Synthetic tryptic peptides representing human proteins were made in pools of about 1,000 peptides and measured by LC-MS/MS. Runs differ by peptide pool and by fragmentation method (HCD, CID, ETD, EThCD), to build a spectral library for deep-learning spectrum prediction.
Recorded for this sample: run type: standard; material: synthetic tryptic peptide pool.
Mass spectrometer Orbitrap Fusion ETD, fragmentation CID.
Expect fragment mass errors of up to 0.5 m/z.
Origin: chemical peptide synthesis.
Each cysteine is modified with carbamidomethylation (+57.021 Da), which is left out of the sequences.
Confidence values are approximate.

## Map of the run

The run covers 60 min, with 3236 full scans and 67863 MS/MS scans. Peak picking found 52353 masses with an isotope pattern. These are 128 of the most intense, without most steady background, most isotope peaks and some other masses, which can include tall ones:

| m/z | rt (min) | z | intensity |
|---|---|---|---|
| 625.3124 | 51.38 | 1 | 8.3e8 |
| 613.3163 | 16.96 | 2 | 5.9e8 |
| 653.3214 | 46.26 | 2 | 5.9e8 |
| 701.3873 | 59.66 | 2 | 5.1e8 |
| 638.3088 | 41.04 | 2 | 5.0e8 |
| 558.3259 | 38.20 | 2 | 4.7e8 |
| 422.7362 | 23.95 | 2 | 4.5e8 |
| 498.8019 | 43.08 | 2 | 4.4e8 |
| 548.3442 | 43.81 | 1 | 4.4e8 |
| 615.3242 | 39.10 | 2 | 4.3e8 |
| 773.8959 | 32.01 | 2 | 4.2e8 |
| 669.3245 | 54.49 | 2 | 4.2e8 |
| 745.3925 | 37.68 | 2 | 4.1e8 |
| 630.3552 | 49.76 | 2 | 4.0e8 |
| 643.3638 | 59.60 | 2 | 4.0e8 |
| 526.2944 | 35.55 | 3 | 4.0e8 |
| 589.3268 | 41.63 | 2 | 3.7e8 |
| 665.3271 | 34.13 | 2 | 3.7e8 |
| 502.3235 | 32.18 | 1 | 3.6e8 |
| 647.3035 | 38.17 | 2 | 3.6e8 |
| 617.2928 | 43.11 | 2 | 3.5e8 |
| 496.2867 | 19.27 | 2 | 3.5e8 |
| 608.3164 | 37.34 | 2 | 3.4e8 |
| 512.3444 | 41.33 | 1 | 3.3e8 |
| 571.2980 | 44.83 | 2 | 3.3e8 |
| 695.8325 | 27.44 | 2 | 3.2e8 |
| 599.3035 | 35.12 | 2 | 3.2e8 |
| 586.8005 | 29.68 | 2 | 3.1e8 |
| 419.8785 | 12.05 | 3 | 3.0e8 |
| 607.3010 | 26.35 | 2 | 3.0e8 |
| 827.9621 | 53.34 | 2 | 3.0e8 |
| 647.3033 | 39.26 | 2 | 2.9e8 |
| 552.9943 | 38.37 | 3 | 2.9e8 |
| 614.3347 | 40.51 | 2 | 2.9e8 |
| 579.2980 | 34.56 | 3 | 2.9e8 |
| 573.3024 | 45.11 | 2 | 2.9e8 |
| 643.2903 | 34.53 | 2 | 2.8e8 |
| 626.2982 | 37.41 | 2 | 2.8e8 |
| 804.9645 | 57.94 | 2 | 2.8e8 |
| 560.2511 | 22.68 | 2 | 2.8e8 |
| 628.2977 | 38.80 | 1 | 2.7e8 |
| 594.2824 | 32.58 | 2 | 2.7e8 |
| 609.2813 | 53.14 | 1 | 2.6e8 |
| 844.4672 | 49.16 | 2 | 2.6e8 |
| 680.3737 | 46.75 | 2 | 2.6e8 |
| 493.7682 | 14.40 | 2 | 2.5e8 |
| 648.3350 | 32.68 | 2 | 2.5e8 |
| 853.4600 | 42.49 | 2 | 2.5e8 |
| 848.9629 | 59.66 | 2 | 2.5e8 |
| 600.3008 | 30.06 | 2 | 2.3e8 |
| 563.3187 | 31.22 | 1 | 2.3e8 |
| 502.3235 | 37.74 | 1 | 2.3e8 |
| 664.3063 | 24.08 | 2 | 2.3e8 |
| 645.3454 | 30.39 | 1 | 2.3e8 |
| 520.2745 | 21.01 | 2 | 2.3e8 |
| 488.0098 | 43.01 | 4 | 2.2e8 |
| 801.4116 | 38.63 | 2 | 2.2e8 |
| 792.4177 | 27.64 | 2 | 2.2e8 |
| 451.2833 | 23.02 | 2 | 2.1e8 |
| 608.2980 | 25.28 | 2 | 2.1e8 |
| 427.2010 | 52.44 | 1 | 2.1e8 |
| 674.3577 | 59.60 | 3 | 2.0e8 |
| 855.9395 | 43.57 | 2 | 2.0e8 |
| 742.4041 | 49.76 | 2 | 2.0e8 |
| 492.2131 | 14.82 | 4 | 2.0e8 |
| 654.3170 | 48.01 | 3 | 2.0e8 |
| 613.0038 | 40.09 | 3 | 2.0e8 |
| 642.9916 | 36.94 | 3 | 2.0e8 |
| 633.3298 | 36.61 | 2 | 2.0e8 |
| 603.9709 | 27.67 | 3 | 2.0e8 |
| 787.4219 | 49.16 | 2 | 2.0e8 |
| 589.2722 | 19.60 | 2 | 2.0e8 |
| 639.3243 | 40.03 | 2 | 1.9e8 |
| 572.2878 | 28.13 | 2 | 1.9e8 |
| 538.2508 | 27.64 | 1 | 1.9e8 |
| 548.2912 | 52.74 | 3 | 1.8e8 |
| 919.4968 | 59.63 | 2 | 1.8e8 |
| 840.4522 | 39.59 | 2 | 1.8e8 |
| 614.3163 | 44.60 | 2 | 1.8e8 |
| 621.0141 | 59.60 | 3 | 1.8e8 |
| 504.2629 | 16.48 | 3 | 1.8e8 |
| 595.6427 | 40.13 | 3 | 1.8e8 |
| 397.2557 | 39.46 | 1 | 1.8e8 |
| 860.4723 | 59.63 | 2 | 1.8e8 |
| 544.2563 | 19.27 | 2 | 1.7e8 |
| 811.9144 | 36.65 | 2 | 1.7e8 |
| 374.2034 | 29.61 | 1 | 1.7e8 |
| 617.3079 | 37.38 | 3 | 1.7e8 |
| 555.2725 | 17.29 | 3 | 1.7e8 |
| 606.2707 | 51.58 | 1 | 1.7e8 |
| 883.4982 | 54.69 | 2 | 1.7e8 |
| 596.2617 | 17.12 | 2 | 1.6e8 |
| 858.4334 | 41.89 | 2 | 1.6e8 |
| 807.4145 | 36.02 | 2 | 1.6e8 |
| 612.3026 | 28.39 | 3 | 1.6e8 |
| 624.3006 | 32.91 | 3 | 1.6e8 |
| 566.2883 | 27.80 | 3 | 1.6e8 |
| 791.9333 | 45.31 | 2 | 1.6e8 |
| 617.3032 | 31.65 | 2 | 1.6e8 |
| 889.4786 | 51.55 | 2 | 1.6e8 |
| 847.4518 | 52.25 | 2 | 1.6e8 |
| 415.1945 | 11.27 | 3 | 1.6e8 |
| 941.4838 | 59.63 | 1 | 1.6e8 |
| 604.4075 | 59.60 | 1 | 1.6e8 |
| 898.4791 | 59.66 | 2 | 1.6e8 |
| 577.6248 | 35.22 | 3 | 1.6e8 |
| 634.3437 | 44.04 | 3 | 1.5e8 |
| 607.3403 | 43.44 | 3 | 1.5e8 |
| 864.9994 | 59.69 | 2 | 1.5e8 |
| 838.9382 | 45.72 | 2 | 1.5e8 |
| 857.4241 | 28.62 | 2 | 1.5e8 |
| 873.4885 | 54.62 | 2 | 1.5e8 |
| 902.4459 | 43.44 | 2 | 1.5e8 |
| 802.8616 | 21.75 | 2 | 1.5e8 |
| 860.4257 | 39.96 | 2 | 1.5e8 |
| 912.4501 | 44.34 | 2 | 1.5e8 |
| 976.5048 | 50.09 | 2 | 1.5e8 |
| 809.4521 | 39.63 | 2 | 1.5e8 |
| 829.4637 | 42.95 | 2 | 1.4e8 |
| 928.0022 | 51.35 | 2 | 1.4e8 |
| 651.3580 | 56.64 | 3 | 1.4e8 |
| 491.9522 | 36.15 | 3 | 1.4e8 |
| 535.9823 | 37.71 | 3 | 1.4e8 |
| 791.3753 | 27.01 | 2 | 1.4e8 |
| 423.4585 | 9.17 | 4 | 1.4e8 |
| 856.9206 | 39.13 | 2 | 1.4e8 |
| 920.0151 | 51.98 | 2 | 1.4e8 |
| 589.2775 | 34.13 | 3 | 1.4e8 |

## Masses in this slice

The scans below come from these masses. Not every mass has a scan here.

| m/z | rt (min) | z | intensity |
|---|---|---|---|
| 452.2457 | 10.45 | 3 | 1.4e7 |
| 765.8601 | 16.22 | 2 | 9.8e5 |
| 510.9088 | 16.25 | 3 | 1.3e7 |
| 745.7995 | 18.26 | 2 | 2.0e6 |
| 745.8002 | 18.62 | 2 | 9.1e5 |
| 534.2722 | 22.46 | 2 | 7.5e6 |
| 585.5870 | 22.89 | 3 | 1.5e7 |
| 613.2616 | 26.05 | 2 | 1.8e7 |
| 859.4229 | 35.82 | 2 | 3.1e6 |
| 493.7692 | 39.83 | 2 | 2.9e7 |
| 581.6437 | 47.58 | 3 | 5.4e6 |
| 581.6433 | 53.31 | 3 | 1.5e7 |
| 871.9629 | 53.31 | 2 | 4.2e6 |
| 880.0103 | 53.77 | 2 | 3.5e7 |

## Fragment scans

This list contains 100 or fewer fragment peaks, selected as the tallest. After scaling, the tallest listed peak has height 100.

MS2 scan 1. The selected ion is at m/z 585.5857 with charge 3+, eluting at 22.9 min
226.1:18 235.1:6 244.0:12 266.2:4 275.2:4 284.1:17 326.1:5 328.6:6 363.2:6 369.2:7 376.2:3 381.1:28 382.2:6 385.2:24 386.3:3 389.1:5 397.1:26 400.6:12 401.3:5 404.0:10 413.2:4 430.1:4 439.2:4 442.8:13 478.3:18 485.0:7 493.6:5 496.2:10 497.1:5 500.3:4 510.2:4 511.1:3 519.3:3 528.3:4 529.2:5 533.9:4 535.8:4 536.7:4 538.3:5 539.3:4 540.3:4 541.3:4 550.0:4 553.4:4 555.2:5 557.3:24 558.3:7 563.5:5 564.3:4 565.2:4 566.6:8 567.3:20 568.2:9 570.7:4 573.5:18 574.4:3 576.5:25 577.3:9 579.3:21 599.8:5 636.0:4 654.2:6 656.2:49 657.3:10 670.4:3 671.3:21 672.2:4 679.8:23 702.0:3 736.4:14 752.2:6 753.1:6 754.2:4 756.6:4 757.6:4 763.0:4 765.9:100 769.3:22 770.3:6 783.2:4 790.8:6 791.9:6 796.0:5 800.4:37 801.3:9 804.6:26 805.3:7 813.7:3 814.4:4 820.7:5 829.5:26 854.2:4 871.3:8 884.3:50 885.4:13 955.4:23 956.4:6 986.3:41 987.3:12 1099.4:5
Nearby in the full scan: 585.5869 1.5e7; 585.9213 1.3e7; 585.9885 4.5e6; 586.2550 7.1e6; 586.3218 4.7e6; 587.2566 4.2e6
Best candidate: PGEICNEADLCDPHK
Estimated confidence: 99%
Matched peaks: 884.3 -> y7, 656.2 -> y5, 986.3 -> b9, 800.4 -> b7 or y13++, 381.1 -> y3, 397.1 -> b4, 829.5 -> y14++, 804.6 -> b14++, 385.2 -> y6++, 557.3 -> b5, 955.4 -> y8, 679.8 -> y11++, 769.3 -> y6, 671.3 -> b6, 478.3 -> y8++, 284.1 -> y2 or b3, 736.4 -> y12++ or b13++, 885.4 -> y7 iso1, 442.8 -> y7++, 987.3 -> b9 iso1, 400.6 -> b7++, 496.2 -> y4, 657.3 -> y5 iso1, 871.3 -> b8, 558.3 -> b5 iso1, 770.3 -> y6 iso1, 382.2 -> y3 iso1, 956.4 -> y8 iso1, 654.2 -> b6-NH3, 363.2 -> y3-H2O, 599.8 -> y10++, 1099.4 -> b10, 672.2 -> b6 iso1

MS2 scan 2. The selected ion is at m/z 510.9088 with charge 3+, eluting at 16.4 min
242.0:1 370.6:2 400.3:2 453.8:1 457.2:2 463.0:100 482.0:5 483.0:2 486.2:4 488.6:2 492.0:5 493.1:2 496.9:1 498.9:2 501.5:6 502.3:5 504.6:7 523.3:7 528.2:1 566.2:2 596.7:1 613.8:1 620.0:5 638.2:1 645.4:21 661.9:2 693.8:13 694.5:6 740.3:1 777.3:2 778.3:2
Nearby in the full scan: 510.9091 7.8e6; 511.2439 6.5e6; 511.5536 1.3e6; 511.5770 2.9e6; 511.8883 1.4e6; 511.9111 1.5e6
Best candidate: SGPPM(ox)PHAPDQPGAR
Estimated confidence: 99%
Matched peaks: 463.0 -> y13+++, 645.4 -> y12++, 693.8 -> y13++, 523.3 -> y10++, 482.0 -> y14+++, 486.2 -> b5

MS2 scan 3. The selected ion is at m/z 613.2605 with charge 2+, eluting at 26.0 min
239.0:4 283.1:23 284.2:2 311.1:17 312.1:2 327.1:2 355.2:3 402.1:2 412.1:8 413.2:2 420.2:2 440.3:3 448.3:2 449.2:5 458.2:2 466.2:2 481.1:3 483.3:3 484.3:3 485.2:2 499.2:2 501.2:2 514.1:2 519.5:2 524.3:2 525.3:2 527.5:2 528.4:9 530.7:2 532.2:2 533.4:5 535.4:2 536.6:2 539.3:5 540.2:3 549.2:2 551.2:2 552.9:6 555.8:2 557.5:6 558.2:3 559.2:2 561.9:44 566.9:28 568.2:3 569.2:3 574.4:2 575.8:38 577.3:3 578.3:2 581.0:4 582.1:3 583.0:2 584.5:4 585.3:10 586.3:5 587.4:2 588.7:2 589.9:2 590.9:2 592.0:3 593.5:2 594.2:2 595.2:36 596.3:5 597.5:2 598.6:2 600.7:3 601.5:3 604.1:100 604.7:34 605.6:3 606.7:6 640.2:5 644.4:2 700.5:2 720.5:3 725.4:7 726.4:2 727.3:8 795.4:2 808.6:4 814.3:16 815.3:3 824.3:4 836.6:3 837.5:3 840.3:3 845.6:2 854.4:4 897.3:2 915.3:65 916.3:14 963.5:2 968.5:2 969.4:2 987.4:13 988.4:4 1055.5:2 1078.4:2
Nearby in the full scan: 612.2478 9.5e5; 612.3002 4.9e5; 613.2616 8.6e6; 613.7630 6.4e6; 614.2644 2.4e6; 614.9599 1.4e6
Best candidate: FYTSSTHYYG
Estimated confidence: 99%
Matched peaks: 604.1 -> precursor-H2O++, 915.3 -> y8, 575.8 -> b9++, 566.9 -> b9-H2O++, 283.1 -> a2, 311.1 -> b2, 814.3 -> y7, 916.3 -> y8 iso1, 987.4 -> b8, 412.1 -> b3, 727.3 -> y6, 640.2 -> y5, 539.3 -> y4, 239.0 -> y2, 988.4 -> b8 iso1, 824.3 -> b7, 481.1 -> b4-H2O, 815.3 -> y7 iso1, 568.2 -> b5-H2O, 558.2 -> a5, 499.2 -> b4, 413.2 -> b3 iso1, 402.1 -> y3, 897.3 -> y8-H2O

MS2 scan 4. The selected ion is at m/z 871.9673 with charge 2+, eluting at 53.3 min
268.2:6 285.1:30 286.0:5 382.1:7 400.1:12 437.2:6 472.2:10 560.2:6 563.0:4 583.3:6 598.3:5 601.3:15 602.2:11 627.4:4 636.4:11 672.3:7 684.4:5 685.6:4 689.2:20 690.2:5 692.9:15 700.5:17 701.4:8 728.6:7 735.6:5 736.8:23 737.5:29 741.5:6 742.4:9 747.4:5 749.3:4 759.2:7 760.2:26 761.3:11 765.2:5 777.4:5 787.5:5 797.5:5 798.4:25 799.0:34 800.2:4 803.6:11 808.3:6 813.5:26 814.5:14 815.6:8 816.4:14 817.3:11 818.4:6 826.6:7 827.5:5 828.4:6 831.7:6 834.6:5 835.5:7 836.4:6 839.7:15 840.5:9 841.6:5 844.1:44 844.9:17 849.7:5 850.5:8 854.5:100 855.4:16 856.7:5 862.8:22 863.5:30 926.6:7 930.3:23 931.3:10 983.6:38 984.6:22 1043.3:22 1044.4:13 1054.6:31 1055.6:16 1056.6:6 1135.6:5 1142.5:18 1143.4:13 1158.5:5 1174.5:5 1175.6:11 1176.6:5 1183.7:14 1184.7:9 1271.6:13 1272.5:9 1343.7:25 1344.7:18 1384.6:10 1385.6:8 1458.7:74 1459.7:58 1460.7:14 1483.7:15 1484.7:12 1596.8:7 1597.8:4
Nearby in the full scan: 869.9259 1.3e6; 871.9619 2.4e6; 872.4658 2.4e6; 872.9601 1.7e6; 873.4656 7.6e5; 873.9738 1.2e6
Best candidate: FHDCEAGLLVELVLK
Estimated confidence: 90%
Matched peaks: 1458.7 -> y13, 1459.7 -> y13 iso1, 983.6 -> y9, 1054.6 -> y10, 285.1 -> b2, 760.2 -> b6, 813.5 -> y7, 798.4 -> y14++, 1343.7 -> y12, 930.3 -> b8, 862.8 -> precursor-H2O++, 1043.3 -> b9, 984.6 -> y9 iso1, 689.2 -> b5, 1344.7 -> y12 iso1, 1142.5 -> b10, 700.5 -> y6, 1055.6 -> y10 iso1, 1483.7 -> b13, 692.9 -> b12++, 601.3 -> y5, 1183.7 -> y11, 814.5 -> y7 iso1, 1271.6 -> b11, 1143.4 -> b10 iso1, 1044.4 -> b9 iso1, 400.1 -> b3, 1484.7 -> b13 iso1, 761.3 -> b6 iso1, 636.4 -> b11++, 931.3 -> b8 iso1, 1384.6 -> b12, 472.2 -> y4, 742.4 -> b13++ or b6-H2O, 1272.5 -> b11 iso1, 1184.7 -> y11 iso1, 1385.6 -> b12 iso1, 701.4 -> y6 iso1, 926.6 -> y8, 1596.8 -> b14, 382.1 -> b3-H2O, 560.2 -> b4, 690.2 -> b5 iso1, 1597.8 -> b14 iso1

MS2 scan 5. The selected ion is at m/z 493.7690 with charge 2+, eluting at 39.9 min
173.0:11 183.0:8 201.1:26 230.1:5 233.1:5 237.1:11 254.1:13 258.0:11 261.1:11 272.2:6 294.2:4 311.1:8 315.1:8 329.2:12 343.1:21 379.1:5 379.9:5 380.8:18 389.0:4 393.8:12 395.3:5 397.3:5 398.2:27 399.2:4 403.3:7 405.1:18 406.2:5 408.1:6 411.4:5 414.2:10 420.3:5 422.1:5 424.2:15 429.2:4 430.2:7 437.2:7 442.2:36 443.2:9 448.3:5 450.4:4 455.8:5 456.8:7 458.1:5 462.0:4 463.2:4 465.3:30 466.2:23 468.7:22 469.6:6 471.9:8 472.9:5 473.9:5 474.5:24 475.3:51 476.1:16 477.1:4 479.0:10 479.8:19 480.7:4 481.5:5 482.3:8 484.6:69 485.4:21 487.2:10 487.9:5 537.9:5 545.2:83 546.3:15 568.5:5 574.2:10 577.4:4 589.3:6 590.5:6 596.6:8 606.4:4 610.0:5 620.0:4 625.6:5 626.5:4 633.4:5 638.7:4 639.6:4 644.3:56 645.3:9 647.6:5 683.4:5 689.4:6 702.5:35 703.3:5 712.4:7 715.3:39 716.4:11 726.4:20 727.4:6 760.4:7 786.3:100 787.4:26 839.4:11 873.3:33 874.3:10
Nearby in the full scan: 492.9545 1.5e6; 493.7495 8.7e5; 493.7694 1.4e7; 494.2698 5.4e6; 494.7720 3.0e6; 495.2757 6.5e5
Best candidate: ISAAVFHLE
Estimated confidence: 99%
Matched peaks: 786.3 -> y7, 545.2 -> y4, 484.6 -> precursor-H2O++, 644.3 -> y5, 715.3 -> y6, 442.2 -> b5, 873.3 -> y8, 398.2 -> y3, 787.4 -> y7 iso1, 201.1 -> b2, 343.1 -> b4, 726.4 -> b7, 546.3 -> y4 iso1, 424.2 -> b5-H2O, 254.1 -> b3-H2O, 393.8 -> y7++, 839.4 -> b8, 173.0 -> a2, 716.4 -> y6 iso1, 261.1 -> y2, 414.2 -> a5, 874.3 -> y8 iso1, 645.3 -> y5 iso1, 443.2 -> b5 iso1, 183.0 -> b2-H2O, 727.4 -> b7 iso1, 272.2 -> b3, 589.3 -> b6, 399.2 -> y3 iso1

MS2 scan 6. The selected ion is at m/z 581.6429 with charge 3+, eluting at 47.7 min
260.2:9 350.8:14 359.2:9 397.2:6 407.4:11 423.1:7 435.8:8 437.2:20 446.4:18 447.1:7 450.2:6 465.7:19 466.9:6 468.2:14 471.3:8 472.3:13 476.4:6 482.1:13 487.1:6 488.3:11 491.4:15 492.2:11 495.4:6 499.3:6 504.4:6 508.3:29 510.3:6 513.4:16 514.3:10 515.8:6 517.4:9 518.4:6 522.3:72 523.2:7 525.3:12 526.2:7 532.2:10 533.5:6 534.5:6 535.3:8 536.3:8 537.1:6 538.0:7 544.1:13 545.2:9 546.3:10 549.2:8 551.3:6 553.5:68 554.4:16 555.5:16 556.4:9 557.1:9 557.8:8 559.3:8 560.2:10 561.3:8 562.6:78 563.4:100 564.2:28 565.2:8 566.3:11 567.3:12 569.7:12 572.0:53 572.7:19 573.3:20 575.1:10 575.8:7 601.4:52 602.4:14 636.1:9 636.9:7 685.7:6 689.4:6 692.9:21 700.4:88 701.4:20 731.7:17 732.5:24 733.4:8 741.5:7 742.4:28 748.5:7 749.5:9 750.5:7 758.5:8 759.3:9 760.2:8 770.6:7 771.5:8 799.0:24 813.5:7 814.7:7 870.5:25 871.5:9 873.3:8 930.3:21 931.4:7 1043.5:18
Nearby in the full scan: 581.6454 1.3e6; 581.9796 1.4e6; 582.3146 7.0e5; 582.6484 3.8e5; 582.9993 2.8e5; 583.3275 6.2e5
The same neutral mass as scan 4, at another charge, but 6 min earlier. Shared peaks include that scan's b4, b8, b9, b12++, y4, y5, y6 and y7.
Best candidate: FHDCEAGLLVELVLK
Estimated confidence: 90%
Other possibilities: FHDCEALGLVELVLK - 5%
The order of two neighbouring residues is in doubt.
Matched peaks, assuming the first: 700.4 -> y6, 522.3 -> b9++, 572.0 -> b10++, 601.4 -> y5, 742.4 -> b13++, 930.3 -> b8, 692.9 -> b12++, 701.4 -> y6 iso1, 465.7 -> b8++, 1043.5 -> b9, 602.4 -> y5 iso1, 472.3 -> y4, 407.4 -> y7++, 560.2 -> b4, 260.2 -> y2, 359.2 -> y3, 813.5 -> y7, 931.4 -> b8 iso1

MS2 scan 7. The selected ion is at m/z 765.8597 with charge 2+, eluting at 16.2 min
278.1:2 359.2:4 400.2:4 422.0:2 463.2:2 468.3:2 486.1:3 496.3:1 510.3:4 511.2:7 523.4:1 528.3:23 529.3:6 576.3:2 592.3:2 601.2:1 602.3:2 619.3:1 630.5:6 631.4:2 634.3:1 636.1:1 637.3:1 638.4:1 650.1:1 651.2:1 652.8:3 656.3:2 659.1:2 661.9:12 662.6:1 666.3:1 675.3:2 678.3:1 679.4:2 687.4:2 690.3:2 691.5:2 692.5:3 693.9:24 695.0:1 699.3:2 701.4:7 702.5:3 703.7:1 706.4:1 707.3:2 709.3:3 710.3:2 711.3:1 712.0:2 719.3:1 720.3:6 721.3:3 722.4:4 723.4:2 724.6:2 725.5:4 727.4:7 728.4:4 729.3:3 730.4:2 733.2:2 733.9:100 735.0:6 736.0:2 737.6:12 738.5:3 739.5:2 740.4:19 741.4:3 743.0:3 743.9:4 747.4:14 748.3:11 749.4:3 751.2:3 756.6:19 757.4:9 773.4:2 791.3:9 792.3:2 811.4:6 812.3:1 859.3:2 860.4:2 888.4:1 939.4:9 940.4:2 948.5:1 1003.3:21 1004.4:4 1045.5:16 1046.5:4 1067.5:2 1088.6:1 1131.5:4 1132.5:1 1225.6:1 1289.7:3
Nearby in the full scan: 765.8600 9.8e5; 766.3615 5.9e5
Best candidate: SGPPM(ox)PHAPDQPGAR
Estimated confidence: 99%
Matched peaks: 693.9 -> y13++, 528.3 -> y5, 1003.3 -> b10, 740.4 -> y7, 756.6 -> precursor-H2O++, 1045.5 -> y10, 791.3 -> b8, 511.2 -> y5-NH3, 529.3 -> y5 iso1, 720.3 -> b7, 811.4 -> y8, 1046.5 -> y10 iso1, 510.3 -> y5-H2O, 1004.4 -> b10 iso1, 400.2 -> y4, 1131.5 -> b11, 486.1 -> b5, 721.3 -> b7 iso1, 1289.7 -> y12, 741.4 -> y7 iso1, 792.3 -> b8 iso1, 812.3 -> y8 iso1, 1132.5 -> b11 iso1

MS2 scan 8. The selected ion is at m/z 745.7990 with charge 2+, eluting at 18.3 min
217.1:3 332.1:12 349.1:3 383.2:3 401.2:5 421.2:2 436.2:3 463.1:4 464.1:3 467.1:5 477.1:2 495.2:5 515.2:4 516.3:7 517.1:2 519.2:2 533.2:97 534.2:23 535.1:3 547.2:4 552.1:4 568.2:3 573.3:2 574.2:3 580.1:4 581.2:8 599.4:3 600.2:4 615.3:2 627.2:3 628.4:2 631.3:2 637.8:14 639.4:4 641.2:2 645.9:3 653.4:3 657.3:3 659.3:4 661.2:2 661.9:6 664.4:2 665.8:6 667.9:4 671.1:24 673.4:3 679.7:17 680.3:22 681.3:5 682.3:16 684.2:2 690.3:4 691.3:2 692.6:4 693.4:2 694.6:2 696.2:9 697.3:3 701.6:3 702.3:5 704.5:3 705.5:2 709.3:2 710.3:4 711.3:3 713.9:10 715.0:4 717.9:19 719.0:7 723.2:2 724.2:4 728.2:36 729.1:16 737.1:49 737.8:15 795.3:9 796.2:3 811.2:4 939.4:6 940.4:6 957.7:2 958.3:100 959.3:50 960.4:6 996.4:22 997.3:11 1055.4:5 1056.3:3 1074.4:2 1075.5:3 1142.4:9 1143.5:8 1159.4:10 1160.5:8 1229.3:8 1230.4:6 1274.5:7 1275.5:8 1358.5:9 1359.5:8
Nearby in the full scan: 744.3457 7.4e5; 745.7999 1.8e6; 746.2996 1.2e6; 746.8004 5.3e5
Best candidate: SEDYGKDYPSSEN
Estimated confidence: 99%
Matched peaks: 958.3 -> b8, 533.2 -> y5, 959.3 -> b8 iso1, 737.1 -> precursor-H2O++, 996.4 -> y9, 680.3 -> b6, 679.7 -> b12++, 637.8 -> y11++, 332.1 -> b3, 997.3 -> y9 iso1, 1159.4 -> y10, 1358.5 -> b12, 1142.4 -> b10, 696.2 -> y6, 795.3 -> b7, 1160.5 -> y10 iso1, 1359.5 -> b12 iso1, 1143.5 -> b10 iso1, 1274.5 -> y11, 939.4 -> y8, 681.3 -> b6 iso1, 467.1 -> a4, 495.2 -> b4, 1055.4 -> b9, 515.2 -> y5-H2O, 552.1 -> b5, 811.2 -> y7, 436.2 -> y4, 1056.3 -> b9 iso1, 349.1 -> y3, 697.3 -> y6 iso1, 796.2 -> b7 iso1, 217.1 -> b2, 477.1 -> b4-H2O

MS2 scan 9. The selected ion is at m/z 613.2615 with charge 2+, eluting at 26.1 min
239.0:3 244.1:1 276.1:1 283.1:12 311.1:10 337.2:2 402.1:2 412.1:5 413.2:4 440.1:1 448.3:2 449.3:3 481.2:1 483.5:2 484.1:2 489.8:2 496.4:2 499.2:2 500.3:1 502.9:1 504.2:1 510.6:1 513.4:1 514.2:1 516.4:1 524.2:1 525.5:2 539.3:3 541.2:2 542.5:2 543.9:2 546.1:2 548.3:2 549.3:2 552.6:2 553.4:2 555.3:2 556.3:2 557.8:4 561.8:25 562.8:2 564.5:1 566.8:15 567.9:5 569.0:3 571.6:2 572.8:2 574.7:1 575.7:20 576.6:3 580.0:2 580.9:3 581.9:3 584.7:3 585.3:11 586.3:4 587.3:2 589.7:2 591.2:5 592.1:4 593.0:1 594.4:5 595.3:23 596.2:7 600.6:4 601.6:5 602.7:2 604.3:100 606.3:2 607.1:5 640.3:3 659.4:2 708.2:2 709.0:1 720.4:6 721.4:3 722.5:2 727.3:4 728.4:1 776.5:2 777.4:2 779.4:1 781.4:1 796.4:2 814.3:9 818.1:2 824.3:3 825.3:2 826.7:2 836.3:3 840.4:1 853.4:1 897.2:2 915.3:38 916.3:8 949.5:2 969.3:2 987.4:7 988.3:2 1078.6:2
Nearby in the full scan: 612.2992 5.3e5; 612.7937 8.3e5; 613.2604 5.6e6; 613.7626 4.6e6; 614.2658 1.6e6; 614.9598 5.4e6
The same precursor as scan 3 and at about the same time. The peaks in common include that scan's b8, b9++, y2, y4, y5, y6, y7 and y8.
Best candidate: FYTSSTHYYG
Estimated confidence: 99%
Matched peaks: 604.3 -> precursor-H2O++, 915.3 -> y8, 575.7 -> b9++, 566.8 -> b9-H2O++, 283.1 -> a2, 311.1 -> b2, 814.3 -> y7, 916.3 -> y8 iso1, 987.4 -> b8, 412.1 -> b3, 727.3 -> y6, 640.3 -> y5, 539.3 -> y4, 239.0 -> y2, 824.3 -> b7, 988.3 -> b8 iso1, 825.3 -> b7 iso1, 728.4 -> y6 iso1

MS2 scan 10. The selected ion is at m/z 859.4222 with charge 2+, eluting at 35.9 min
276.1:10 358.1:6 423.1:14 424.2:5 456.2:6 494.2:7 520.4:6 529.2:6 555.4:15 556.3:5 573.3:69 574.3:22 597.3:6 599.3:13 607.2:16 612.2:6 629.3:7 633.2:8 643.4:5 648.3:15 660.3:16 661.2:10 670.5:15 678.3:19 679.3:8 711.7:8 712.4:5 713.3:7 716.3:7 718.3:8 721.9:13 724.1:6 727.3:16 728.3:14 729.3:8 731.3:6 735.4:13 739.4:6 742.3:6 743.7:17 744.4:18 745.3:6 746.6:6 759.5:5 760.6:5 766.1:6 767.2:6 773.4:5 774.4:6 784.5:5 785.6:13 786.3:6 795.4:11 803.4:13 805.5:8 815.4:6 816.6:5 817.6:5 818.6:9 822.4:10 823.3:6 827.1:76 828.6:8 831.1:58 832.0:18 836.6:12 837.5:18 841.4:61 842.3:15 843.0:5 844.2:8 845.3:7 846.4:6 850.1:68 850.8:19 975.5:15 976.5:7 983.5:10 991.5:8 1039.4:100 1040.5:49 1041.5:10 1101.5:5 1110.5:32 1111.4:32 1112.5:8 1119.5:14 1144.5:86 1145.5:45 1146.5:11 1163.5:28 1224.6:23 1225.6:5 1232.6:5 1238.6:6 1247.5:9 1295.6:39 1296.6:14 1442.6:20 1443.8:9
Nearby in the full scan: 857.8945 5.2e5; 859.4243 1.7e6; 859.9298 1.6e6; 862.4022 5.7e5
Best candidate: VEELQQQQQLAFQE
Estimated confidence: 99%
Matched peaks: 850.1 -> precursor-H2O++, 1295.6 -> b11, 1224.6 -> b10, 1442.6 -> b12, 607.2 -> y5, 727.3 -> b6, 423.1 -> y3, 1119.5 -> y9, 1296.6 -> b11 iso1, 735.4 -> y6, 599.3 -> b5, 983.5 -> b8, 276.1 -> y2, 1247.5 -> y10, 1443.8 -> b12 iso1, 991.5 -> y8, 718.3 -> y6-NH3, 494.2 -> y4, 358.1 -> b3, 1225.6 -> b10 iso1, 1101.5 -> y9-H2O, 424.2 -> y3 iso1

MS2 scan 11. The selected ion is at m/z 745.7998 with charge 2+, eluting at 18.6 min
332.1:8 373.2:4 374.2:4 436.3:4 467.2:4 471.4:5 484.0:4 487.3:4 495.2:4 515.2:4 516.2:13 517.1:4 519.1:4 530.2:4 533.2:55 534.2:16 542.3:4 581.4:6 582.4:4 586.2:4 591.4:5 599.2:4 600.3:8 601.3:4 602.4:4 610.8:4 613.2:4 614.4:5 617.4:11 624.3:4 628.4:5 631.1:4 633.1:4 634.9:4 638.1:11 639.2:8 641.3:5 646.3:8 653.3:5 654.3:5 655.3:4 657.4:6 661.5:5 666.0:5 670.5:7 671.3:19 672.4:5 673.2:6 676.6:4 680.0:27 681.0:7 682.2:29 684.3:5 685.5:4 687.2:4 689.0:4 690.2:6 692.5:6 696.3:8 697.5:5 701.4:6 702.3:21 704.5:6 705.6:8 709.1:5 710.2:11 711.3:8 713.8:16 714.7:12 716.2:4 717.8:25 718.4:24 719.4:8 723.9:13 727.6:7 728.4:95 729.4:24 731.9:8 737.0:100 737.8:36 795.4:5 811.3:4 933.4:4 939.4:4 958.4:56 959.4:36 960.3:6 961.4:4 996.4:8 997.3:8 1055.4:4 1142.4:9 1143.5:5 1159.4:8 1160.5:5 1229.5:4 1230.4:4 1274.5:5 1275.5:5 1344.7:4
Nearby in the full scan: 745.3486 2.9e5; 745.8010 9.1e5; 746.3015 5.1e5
The same precursor as scan 8 and at about the same time. Shared peaks include that scan's y5, y6, y7, y8, y9, y10, y11 and y11++.
Best candidate: SEDYGKDYPSSEN
Estimated confidence: 99%
Matched peaks: 737.0 -> precursor-H2O++, 958.4 -> b8, 533.2 -> y5, 959.4 -> b8 iso1, 680.0 -> b12++, 702.3 -> y12++, 516.2 -> y5-NH3, 638.1 -> y11++, 1142.4 -> b10, 996.4 -> y9, 1159.4 -> y10, 696.3 -> y6, 1143.5 -> b10 iso1, 1160.5 -> y10 iso1, 1274.5 -> y11, 795.4 -> b7, 1275.5 -> y11 iso1, 517.1 -> y5-NH3 iso1, 515.2 -> y5-H2O, 436.3 -> y4, 939.4 -> y8, 811.3 -> y7, 1055.4 -> b9, 1229.5 -> b11, 467.2 -> a4, 495.2 -> b4

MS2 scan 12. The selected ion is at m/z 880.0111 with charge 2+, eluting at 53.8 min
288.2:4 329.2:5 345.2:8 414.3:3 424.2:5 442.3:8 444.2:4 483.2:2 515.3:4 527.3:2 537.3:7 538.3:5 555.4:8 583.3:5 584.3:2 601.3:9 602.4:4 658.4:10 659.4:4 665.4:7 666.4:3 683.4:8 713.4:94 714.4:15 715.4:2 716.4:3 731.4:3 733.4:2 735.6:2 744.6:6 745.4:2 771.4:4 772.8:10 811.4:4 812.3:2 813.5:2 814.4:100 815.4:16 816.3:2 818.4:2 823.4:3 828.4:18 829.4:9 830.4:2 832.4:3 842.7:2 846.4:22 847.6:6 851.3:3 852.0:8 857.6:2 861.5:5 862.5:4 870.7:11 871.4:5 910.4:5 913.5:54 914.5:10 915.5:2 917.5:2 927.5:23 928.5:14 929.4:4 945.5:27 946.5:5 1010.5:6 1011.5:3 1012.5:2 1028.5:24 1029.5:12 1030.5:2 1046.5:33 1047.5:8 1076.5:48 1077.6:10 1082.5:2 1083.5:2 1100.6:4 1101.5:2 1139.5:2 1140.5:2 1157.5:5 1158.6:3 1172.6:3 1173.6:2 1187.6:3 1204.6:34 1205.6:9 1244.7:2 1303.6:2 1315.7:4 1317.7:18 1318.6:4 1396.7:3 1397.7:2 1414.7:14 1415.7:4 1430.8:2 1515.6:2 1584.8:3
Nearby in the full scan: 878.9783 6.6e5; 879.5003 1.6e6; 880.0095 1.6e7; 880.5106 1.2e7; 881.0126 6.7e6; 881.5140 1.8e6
Best candidate: TINILQYVTPTAVGIR
Estimated confidence: 99%
Matched peaks: 814.4 -> y8, 713.4 -> y7, 913.5 -> y9, 1076.5 -> y10, 1204.6 -> y11, 1046.5 -> b9, 945.5 -> b8, 1028.5 -> b9-H2O, 927.5 -> b8-H2O, 846.4 -> b7, 1317.7 -> y12, 828.4 -> b7-H2O, 815.4 -> y8 iso1, 714.4 -> y7 iso1, 1414.7 -> b13, 870.7 -> precursor-H2O++, 1077.6 -> y10 iso1, 914.5 -> y9 iso1, 772.8 -> y14++, 1205.6 -> y11 iso1, 555.4 -> b5, 442.3 -> b4, 345.2 -> y3, 683.4 -> b6, 1047.5 -> b9 iso1, 537.3 -> b5-H2O, 665.4 -> b6-H2O, 847.6 -> b7 iso1, 946.5 -> b8 iso1, 329.2 -> b3, 424.2 -> b4-H2O, 1318.6 -> y12 iso1, 444.2 -> y4, 288.2 -> y2, 1315.7 -> b12, 515.3 -> y5, 1415.7 -> b13 iso1, 414.3 -> a4, 1396.7 -> b13-H2O, 1187.6 -> y11-NH3, 1584.8 -> b15, 1430.8 -> y13, 1244.7 -> b11, 527.3 -> a5

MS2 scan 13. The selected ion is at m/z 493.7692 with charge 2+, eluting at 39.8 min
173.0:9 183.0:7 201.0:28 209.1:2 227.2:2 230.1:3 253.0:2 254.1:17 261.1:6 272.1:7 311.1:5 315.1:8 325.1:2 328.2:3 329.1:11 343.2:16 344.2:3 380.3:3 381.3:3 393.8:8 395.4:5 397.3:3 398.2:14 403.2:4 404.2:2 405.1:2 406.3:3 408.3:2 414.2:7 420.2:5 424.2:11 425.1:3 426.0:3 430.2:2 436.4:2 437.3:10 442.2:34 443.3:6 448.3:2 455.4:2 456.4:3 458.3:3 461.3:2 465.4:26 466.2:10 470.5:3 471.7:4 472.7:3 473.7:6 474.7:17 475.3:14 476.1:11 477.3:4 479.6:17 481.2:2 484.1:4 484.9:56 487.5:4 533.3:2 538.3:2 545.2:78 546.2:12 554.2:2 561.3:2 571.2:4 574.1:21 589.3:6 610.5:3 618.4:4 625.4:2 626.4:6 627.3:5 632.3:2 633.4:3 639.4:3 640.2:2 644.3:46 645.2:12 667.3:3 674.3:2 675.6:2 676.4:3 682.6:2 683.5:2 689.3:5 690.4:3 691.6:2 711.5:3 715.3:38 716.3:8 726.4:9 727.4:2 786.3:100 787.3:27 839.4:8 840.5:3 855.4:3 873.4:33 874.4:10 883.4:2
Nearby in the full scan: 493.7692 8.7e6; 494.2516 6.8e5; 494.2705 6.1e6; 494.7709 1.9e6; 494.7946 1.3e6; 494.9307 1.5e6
Same precursor as scan 5 and at about the same time. The peaks in common include that scan's b8, y2, y3, y4, y5, y6, y7 and y8.
Best candidate: ISAAVFHLE
Estimated confidence: 99%
Matched peaks: 786.3 -> y7, 545.2 -> y4, 484.9 -> precursor-H2O++, 644.3 -> y5, 715.3 -> y6, 442.2 -> b5, 873.4 -> y8, 201.0 -> b2, 787.3 -> y7 iso1, 254.1 -> b3-H2O, 343.2 -> b4, 398.2 -> y3, 546.2 -> y4 iso1, 645.2 -> y5 iso1, 424.2 -> b5-H2O, 437.3 -> y8++, 874.4 -> y8 iso1, 726.4 -> b7, 173.0 -> a2, 839.4 -> b8, 716.3 -> y6 iso1, 183.0 -> b2-H2O, 272.1 -> b3, 261.1 -> y2, 589.3 -> b6, 443.3 -> b5 iso1, 855.4 -> y8-H2O, 840.5 -> b8 iso1, 425.1 -> b5-H2O iso1, 727.4 -> b7 iso1, 325.1 -> b4-H2O

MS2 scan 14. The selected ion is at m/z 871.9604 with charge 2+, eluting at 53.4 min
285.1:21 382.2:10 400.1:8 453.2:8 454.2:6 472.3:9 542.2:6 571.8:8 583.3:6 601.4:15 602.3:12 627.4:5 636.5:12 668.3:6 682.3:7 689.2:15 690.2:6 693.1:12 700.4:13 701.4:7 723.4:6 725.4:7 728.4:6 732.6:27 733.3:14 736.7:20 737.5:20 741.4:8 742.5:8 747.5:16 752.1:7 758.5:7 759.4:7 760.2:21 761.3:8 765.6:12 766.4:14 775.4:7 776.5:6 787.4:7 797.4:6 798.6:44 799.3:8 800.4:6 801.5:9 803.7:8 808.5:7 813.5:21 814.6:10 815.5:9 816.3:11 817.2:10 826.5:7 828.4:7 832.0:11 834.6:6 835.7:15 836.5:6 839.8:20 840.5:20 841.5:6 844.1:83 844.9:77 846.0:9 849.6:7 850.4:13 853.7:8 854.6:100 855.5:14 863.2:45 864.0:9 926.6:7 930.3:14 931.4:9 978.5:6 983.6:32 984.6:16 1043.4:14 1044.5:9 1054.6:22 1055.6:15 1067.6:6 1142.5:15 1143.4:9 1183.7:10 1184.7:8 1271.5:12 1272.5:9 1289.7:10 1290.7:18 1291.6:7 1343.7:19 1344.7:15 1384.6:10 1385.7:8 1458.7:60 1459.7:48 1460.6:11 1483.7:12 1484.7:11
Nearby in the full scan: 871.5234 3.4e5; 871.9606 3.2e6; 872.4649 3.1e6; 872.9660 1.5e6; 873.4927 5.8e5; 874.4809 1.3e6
Same neutral mass as scan 6, in a different charge state, but 6 min later. The peaks in common include that scan's b8, b9, b10++, b13++, y4, y5, y6 and y7.
Best candidate: FHDCEAGLLVELVLK
Estimated confidence: 99%
Matched peaks: 1458.7 -> y13, 1459.7 -> y13 iso1, 863.2 -> precursor-H2O++, 798.6 -> y14++, 983.6 -> y9, 1054.6 -> y10, 813.5 -> y7, 760.2 -> b6, 285.1 -> b2, 1343.7 -> y12, 984.6 -> y9 iso1, 1055.6 -> y10 iso1, 1142.5 -> b10, 689.2 -> b5, 601.4 -> y5, 1344.7 -> y12 iso1, 1043.4 -> b9, 930.3 -> b8, 700.4 -> y6, 1271.5 -> b11, 1483.7 -> b13, 1484.7 -> b13 iso1, 814.6 -> y7 iso1, 1183.7 -> y11, 1384.6 -> b12, 382.2 -> b3-H2O, 931.4 -> b8 iso1, 1143.4 -> b10 iso1, 472.3 -> y4, 1044.5 -> b9 iso1, 1272.5 -> b11 iso1, 400.1 -> b3, 1184.7 -> y11 iso1, 571.8 -> b10++, 742.5 -> b13++, 761.3 -> b6 iso1, 1385.7 -> b12 iso1, 701.4 -> y6 iso1, 926.6 -> y8, 690.2 -> b5 iso1, 542.2 -> b4-H2O

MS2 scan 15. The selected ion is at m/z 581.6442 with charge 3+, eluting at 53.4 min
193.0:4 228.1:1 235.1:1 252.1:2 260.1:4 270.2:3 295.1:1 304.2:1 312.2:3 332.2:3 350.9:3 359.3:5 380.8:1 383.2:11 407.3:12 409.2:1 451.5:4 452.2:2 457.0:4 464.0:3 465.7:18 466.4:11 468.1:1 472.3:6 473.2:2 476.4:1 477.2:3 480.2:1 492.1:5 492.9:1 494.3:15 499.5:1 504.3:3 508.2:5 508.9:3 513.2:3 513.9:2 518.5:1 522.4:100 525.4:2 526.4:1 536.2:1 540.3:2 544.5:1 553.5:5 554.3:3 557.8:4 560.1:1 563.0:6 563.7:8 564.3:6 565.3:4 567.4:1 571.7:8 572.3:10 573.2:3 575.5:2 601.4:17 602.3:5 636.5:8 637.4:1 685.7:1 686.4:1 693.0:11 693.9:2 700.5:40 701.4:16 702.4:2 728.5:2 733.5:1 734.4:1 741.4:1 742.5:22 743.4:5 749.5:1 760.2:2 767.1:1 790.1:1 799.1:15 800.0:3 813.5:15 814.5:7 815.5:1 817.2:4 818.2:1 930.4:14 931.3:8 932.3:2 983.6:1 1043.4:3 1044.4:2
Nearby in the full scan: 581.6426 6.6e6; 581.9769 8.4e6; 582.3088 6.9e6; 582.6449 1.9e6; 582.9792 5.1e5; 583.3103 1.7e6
The same precursor as scan 6, but 6 min later. The peaks in common include that scan's b13++, y2, y3, y4, y5, y6, y7 and y7++.
Best candidate: FHDCEAGLLVELVLK
Estimated confidence: 99%
Matched peaks: 522.4 -> b9++, 700.5 -> y6, 742.5 -> b13++, 465.7 -> b8++, 601.4 -> y5, 701.4 -> y6 iso1, 813.5 -> y7, 799.1 -> b14++, 930.4 -> b8, 407.3 -> y7++, 693.0 -> b12++, 571.7 -> b10++, 636.5 -> b11++, 931.3 -> b8 iso1, 814.5 -> y7 iso1, 472.3 -> y4, 602.3 -> y5 iso1, 359.3 -> y3, 817.2 -> b7, 260.1 -> y2, 464.0 -> y8++, 1043.4 -> b9, 760.2 -> b6, 473.2 -> y4 iso1, 1044.4 -> b9 iso1, 818.2 -> b7 iso1

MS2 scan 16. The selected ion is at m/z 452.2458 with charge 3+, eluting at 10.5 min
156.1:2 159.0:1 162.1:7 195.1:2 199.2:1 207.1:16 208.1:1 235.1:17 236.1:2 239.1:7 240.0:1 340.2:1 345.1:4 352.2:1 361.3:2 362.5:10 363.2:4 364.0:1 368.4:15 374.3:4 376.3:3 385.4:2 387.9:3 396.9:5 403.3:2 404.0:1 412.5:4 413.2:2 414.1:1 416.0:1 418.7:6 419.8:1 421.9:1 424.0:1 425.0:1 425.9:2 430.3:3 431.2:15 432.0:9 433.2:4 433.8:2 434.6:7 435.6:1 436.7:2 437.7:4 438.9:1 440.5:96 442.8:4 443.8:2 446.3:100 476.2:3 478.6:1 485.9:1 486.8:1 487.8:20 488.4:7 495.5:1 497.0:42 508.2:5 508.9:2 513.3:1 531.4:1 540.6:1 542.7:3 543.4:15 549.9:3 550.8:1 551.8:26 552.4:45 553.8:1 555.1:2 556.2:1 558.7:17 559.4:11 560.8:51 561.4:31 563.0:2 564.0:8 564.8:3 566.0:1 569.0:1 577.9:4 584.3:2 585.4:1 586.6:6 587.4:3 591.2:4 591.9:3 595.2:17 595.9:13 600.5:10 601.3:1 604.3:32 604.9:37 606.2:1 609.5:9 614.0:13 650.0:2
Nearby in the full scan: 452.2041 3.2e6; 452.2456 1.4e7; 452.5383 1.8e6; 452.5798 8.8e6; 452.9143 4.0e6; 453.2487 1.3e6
Best candidate: FSQLSAHAKTHK
Estimated confidence: 99%
Matched peaks: 446.3 -> precursor-H2O+++, 440.5 -> y8++, 560.8 -> y10++, 497.0 -> y9++, 604.3 -> y11++, 487.8 -> y9-H2O++, 235.1 -> b2, 207.1 -> a2, 431.2 -> y8-H2O++, 345.1 -> b3-H2O, 363.2 -> b3, 476.2 -> b4, 364.0 -> b3 iso1

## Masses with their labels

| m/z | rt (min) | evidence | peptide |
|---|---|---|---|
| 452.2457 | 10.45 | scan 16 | FSQLSAHAKTHK |
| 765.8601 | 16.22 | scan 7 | SGPPM(ox)PHAPDQPGAR |
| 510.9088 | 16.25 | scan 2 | SGPPM(ox)PHAPDQPGAR |
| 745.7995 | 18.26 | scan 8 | SEDYGKDYPSSEN |
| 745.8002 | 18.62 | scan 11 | SEDYGKDYPSSEN |
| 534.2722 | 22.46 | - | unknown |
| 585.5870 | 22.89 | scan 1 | PGEICNEADLCDPHK |
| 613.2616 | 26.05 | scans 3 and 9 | FYTSSTHYYG |
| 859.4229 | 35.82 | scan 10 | VEELQQQQQLAFQE |
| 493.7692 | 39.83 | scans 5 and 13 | ISAAVFHLE |
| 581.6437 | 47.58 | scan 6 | FHDCEAGLLVELVLK |
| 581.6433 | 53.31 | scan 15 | FHDCEAGLLVELVLK |
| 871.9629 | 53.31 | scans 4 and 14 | FHDCEAGLLVELVLK |
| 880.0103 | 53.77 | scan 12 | TINILQYVTPTAVGIR |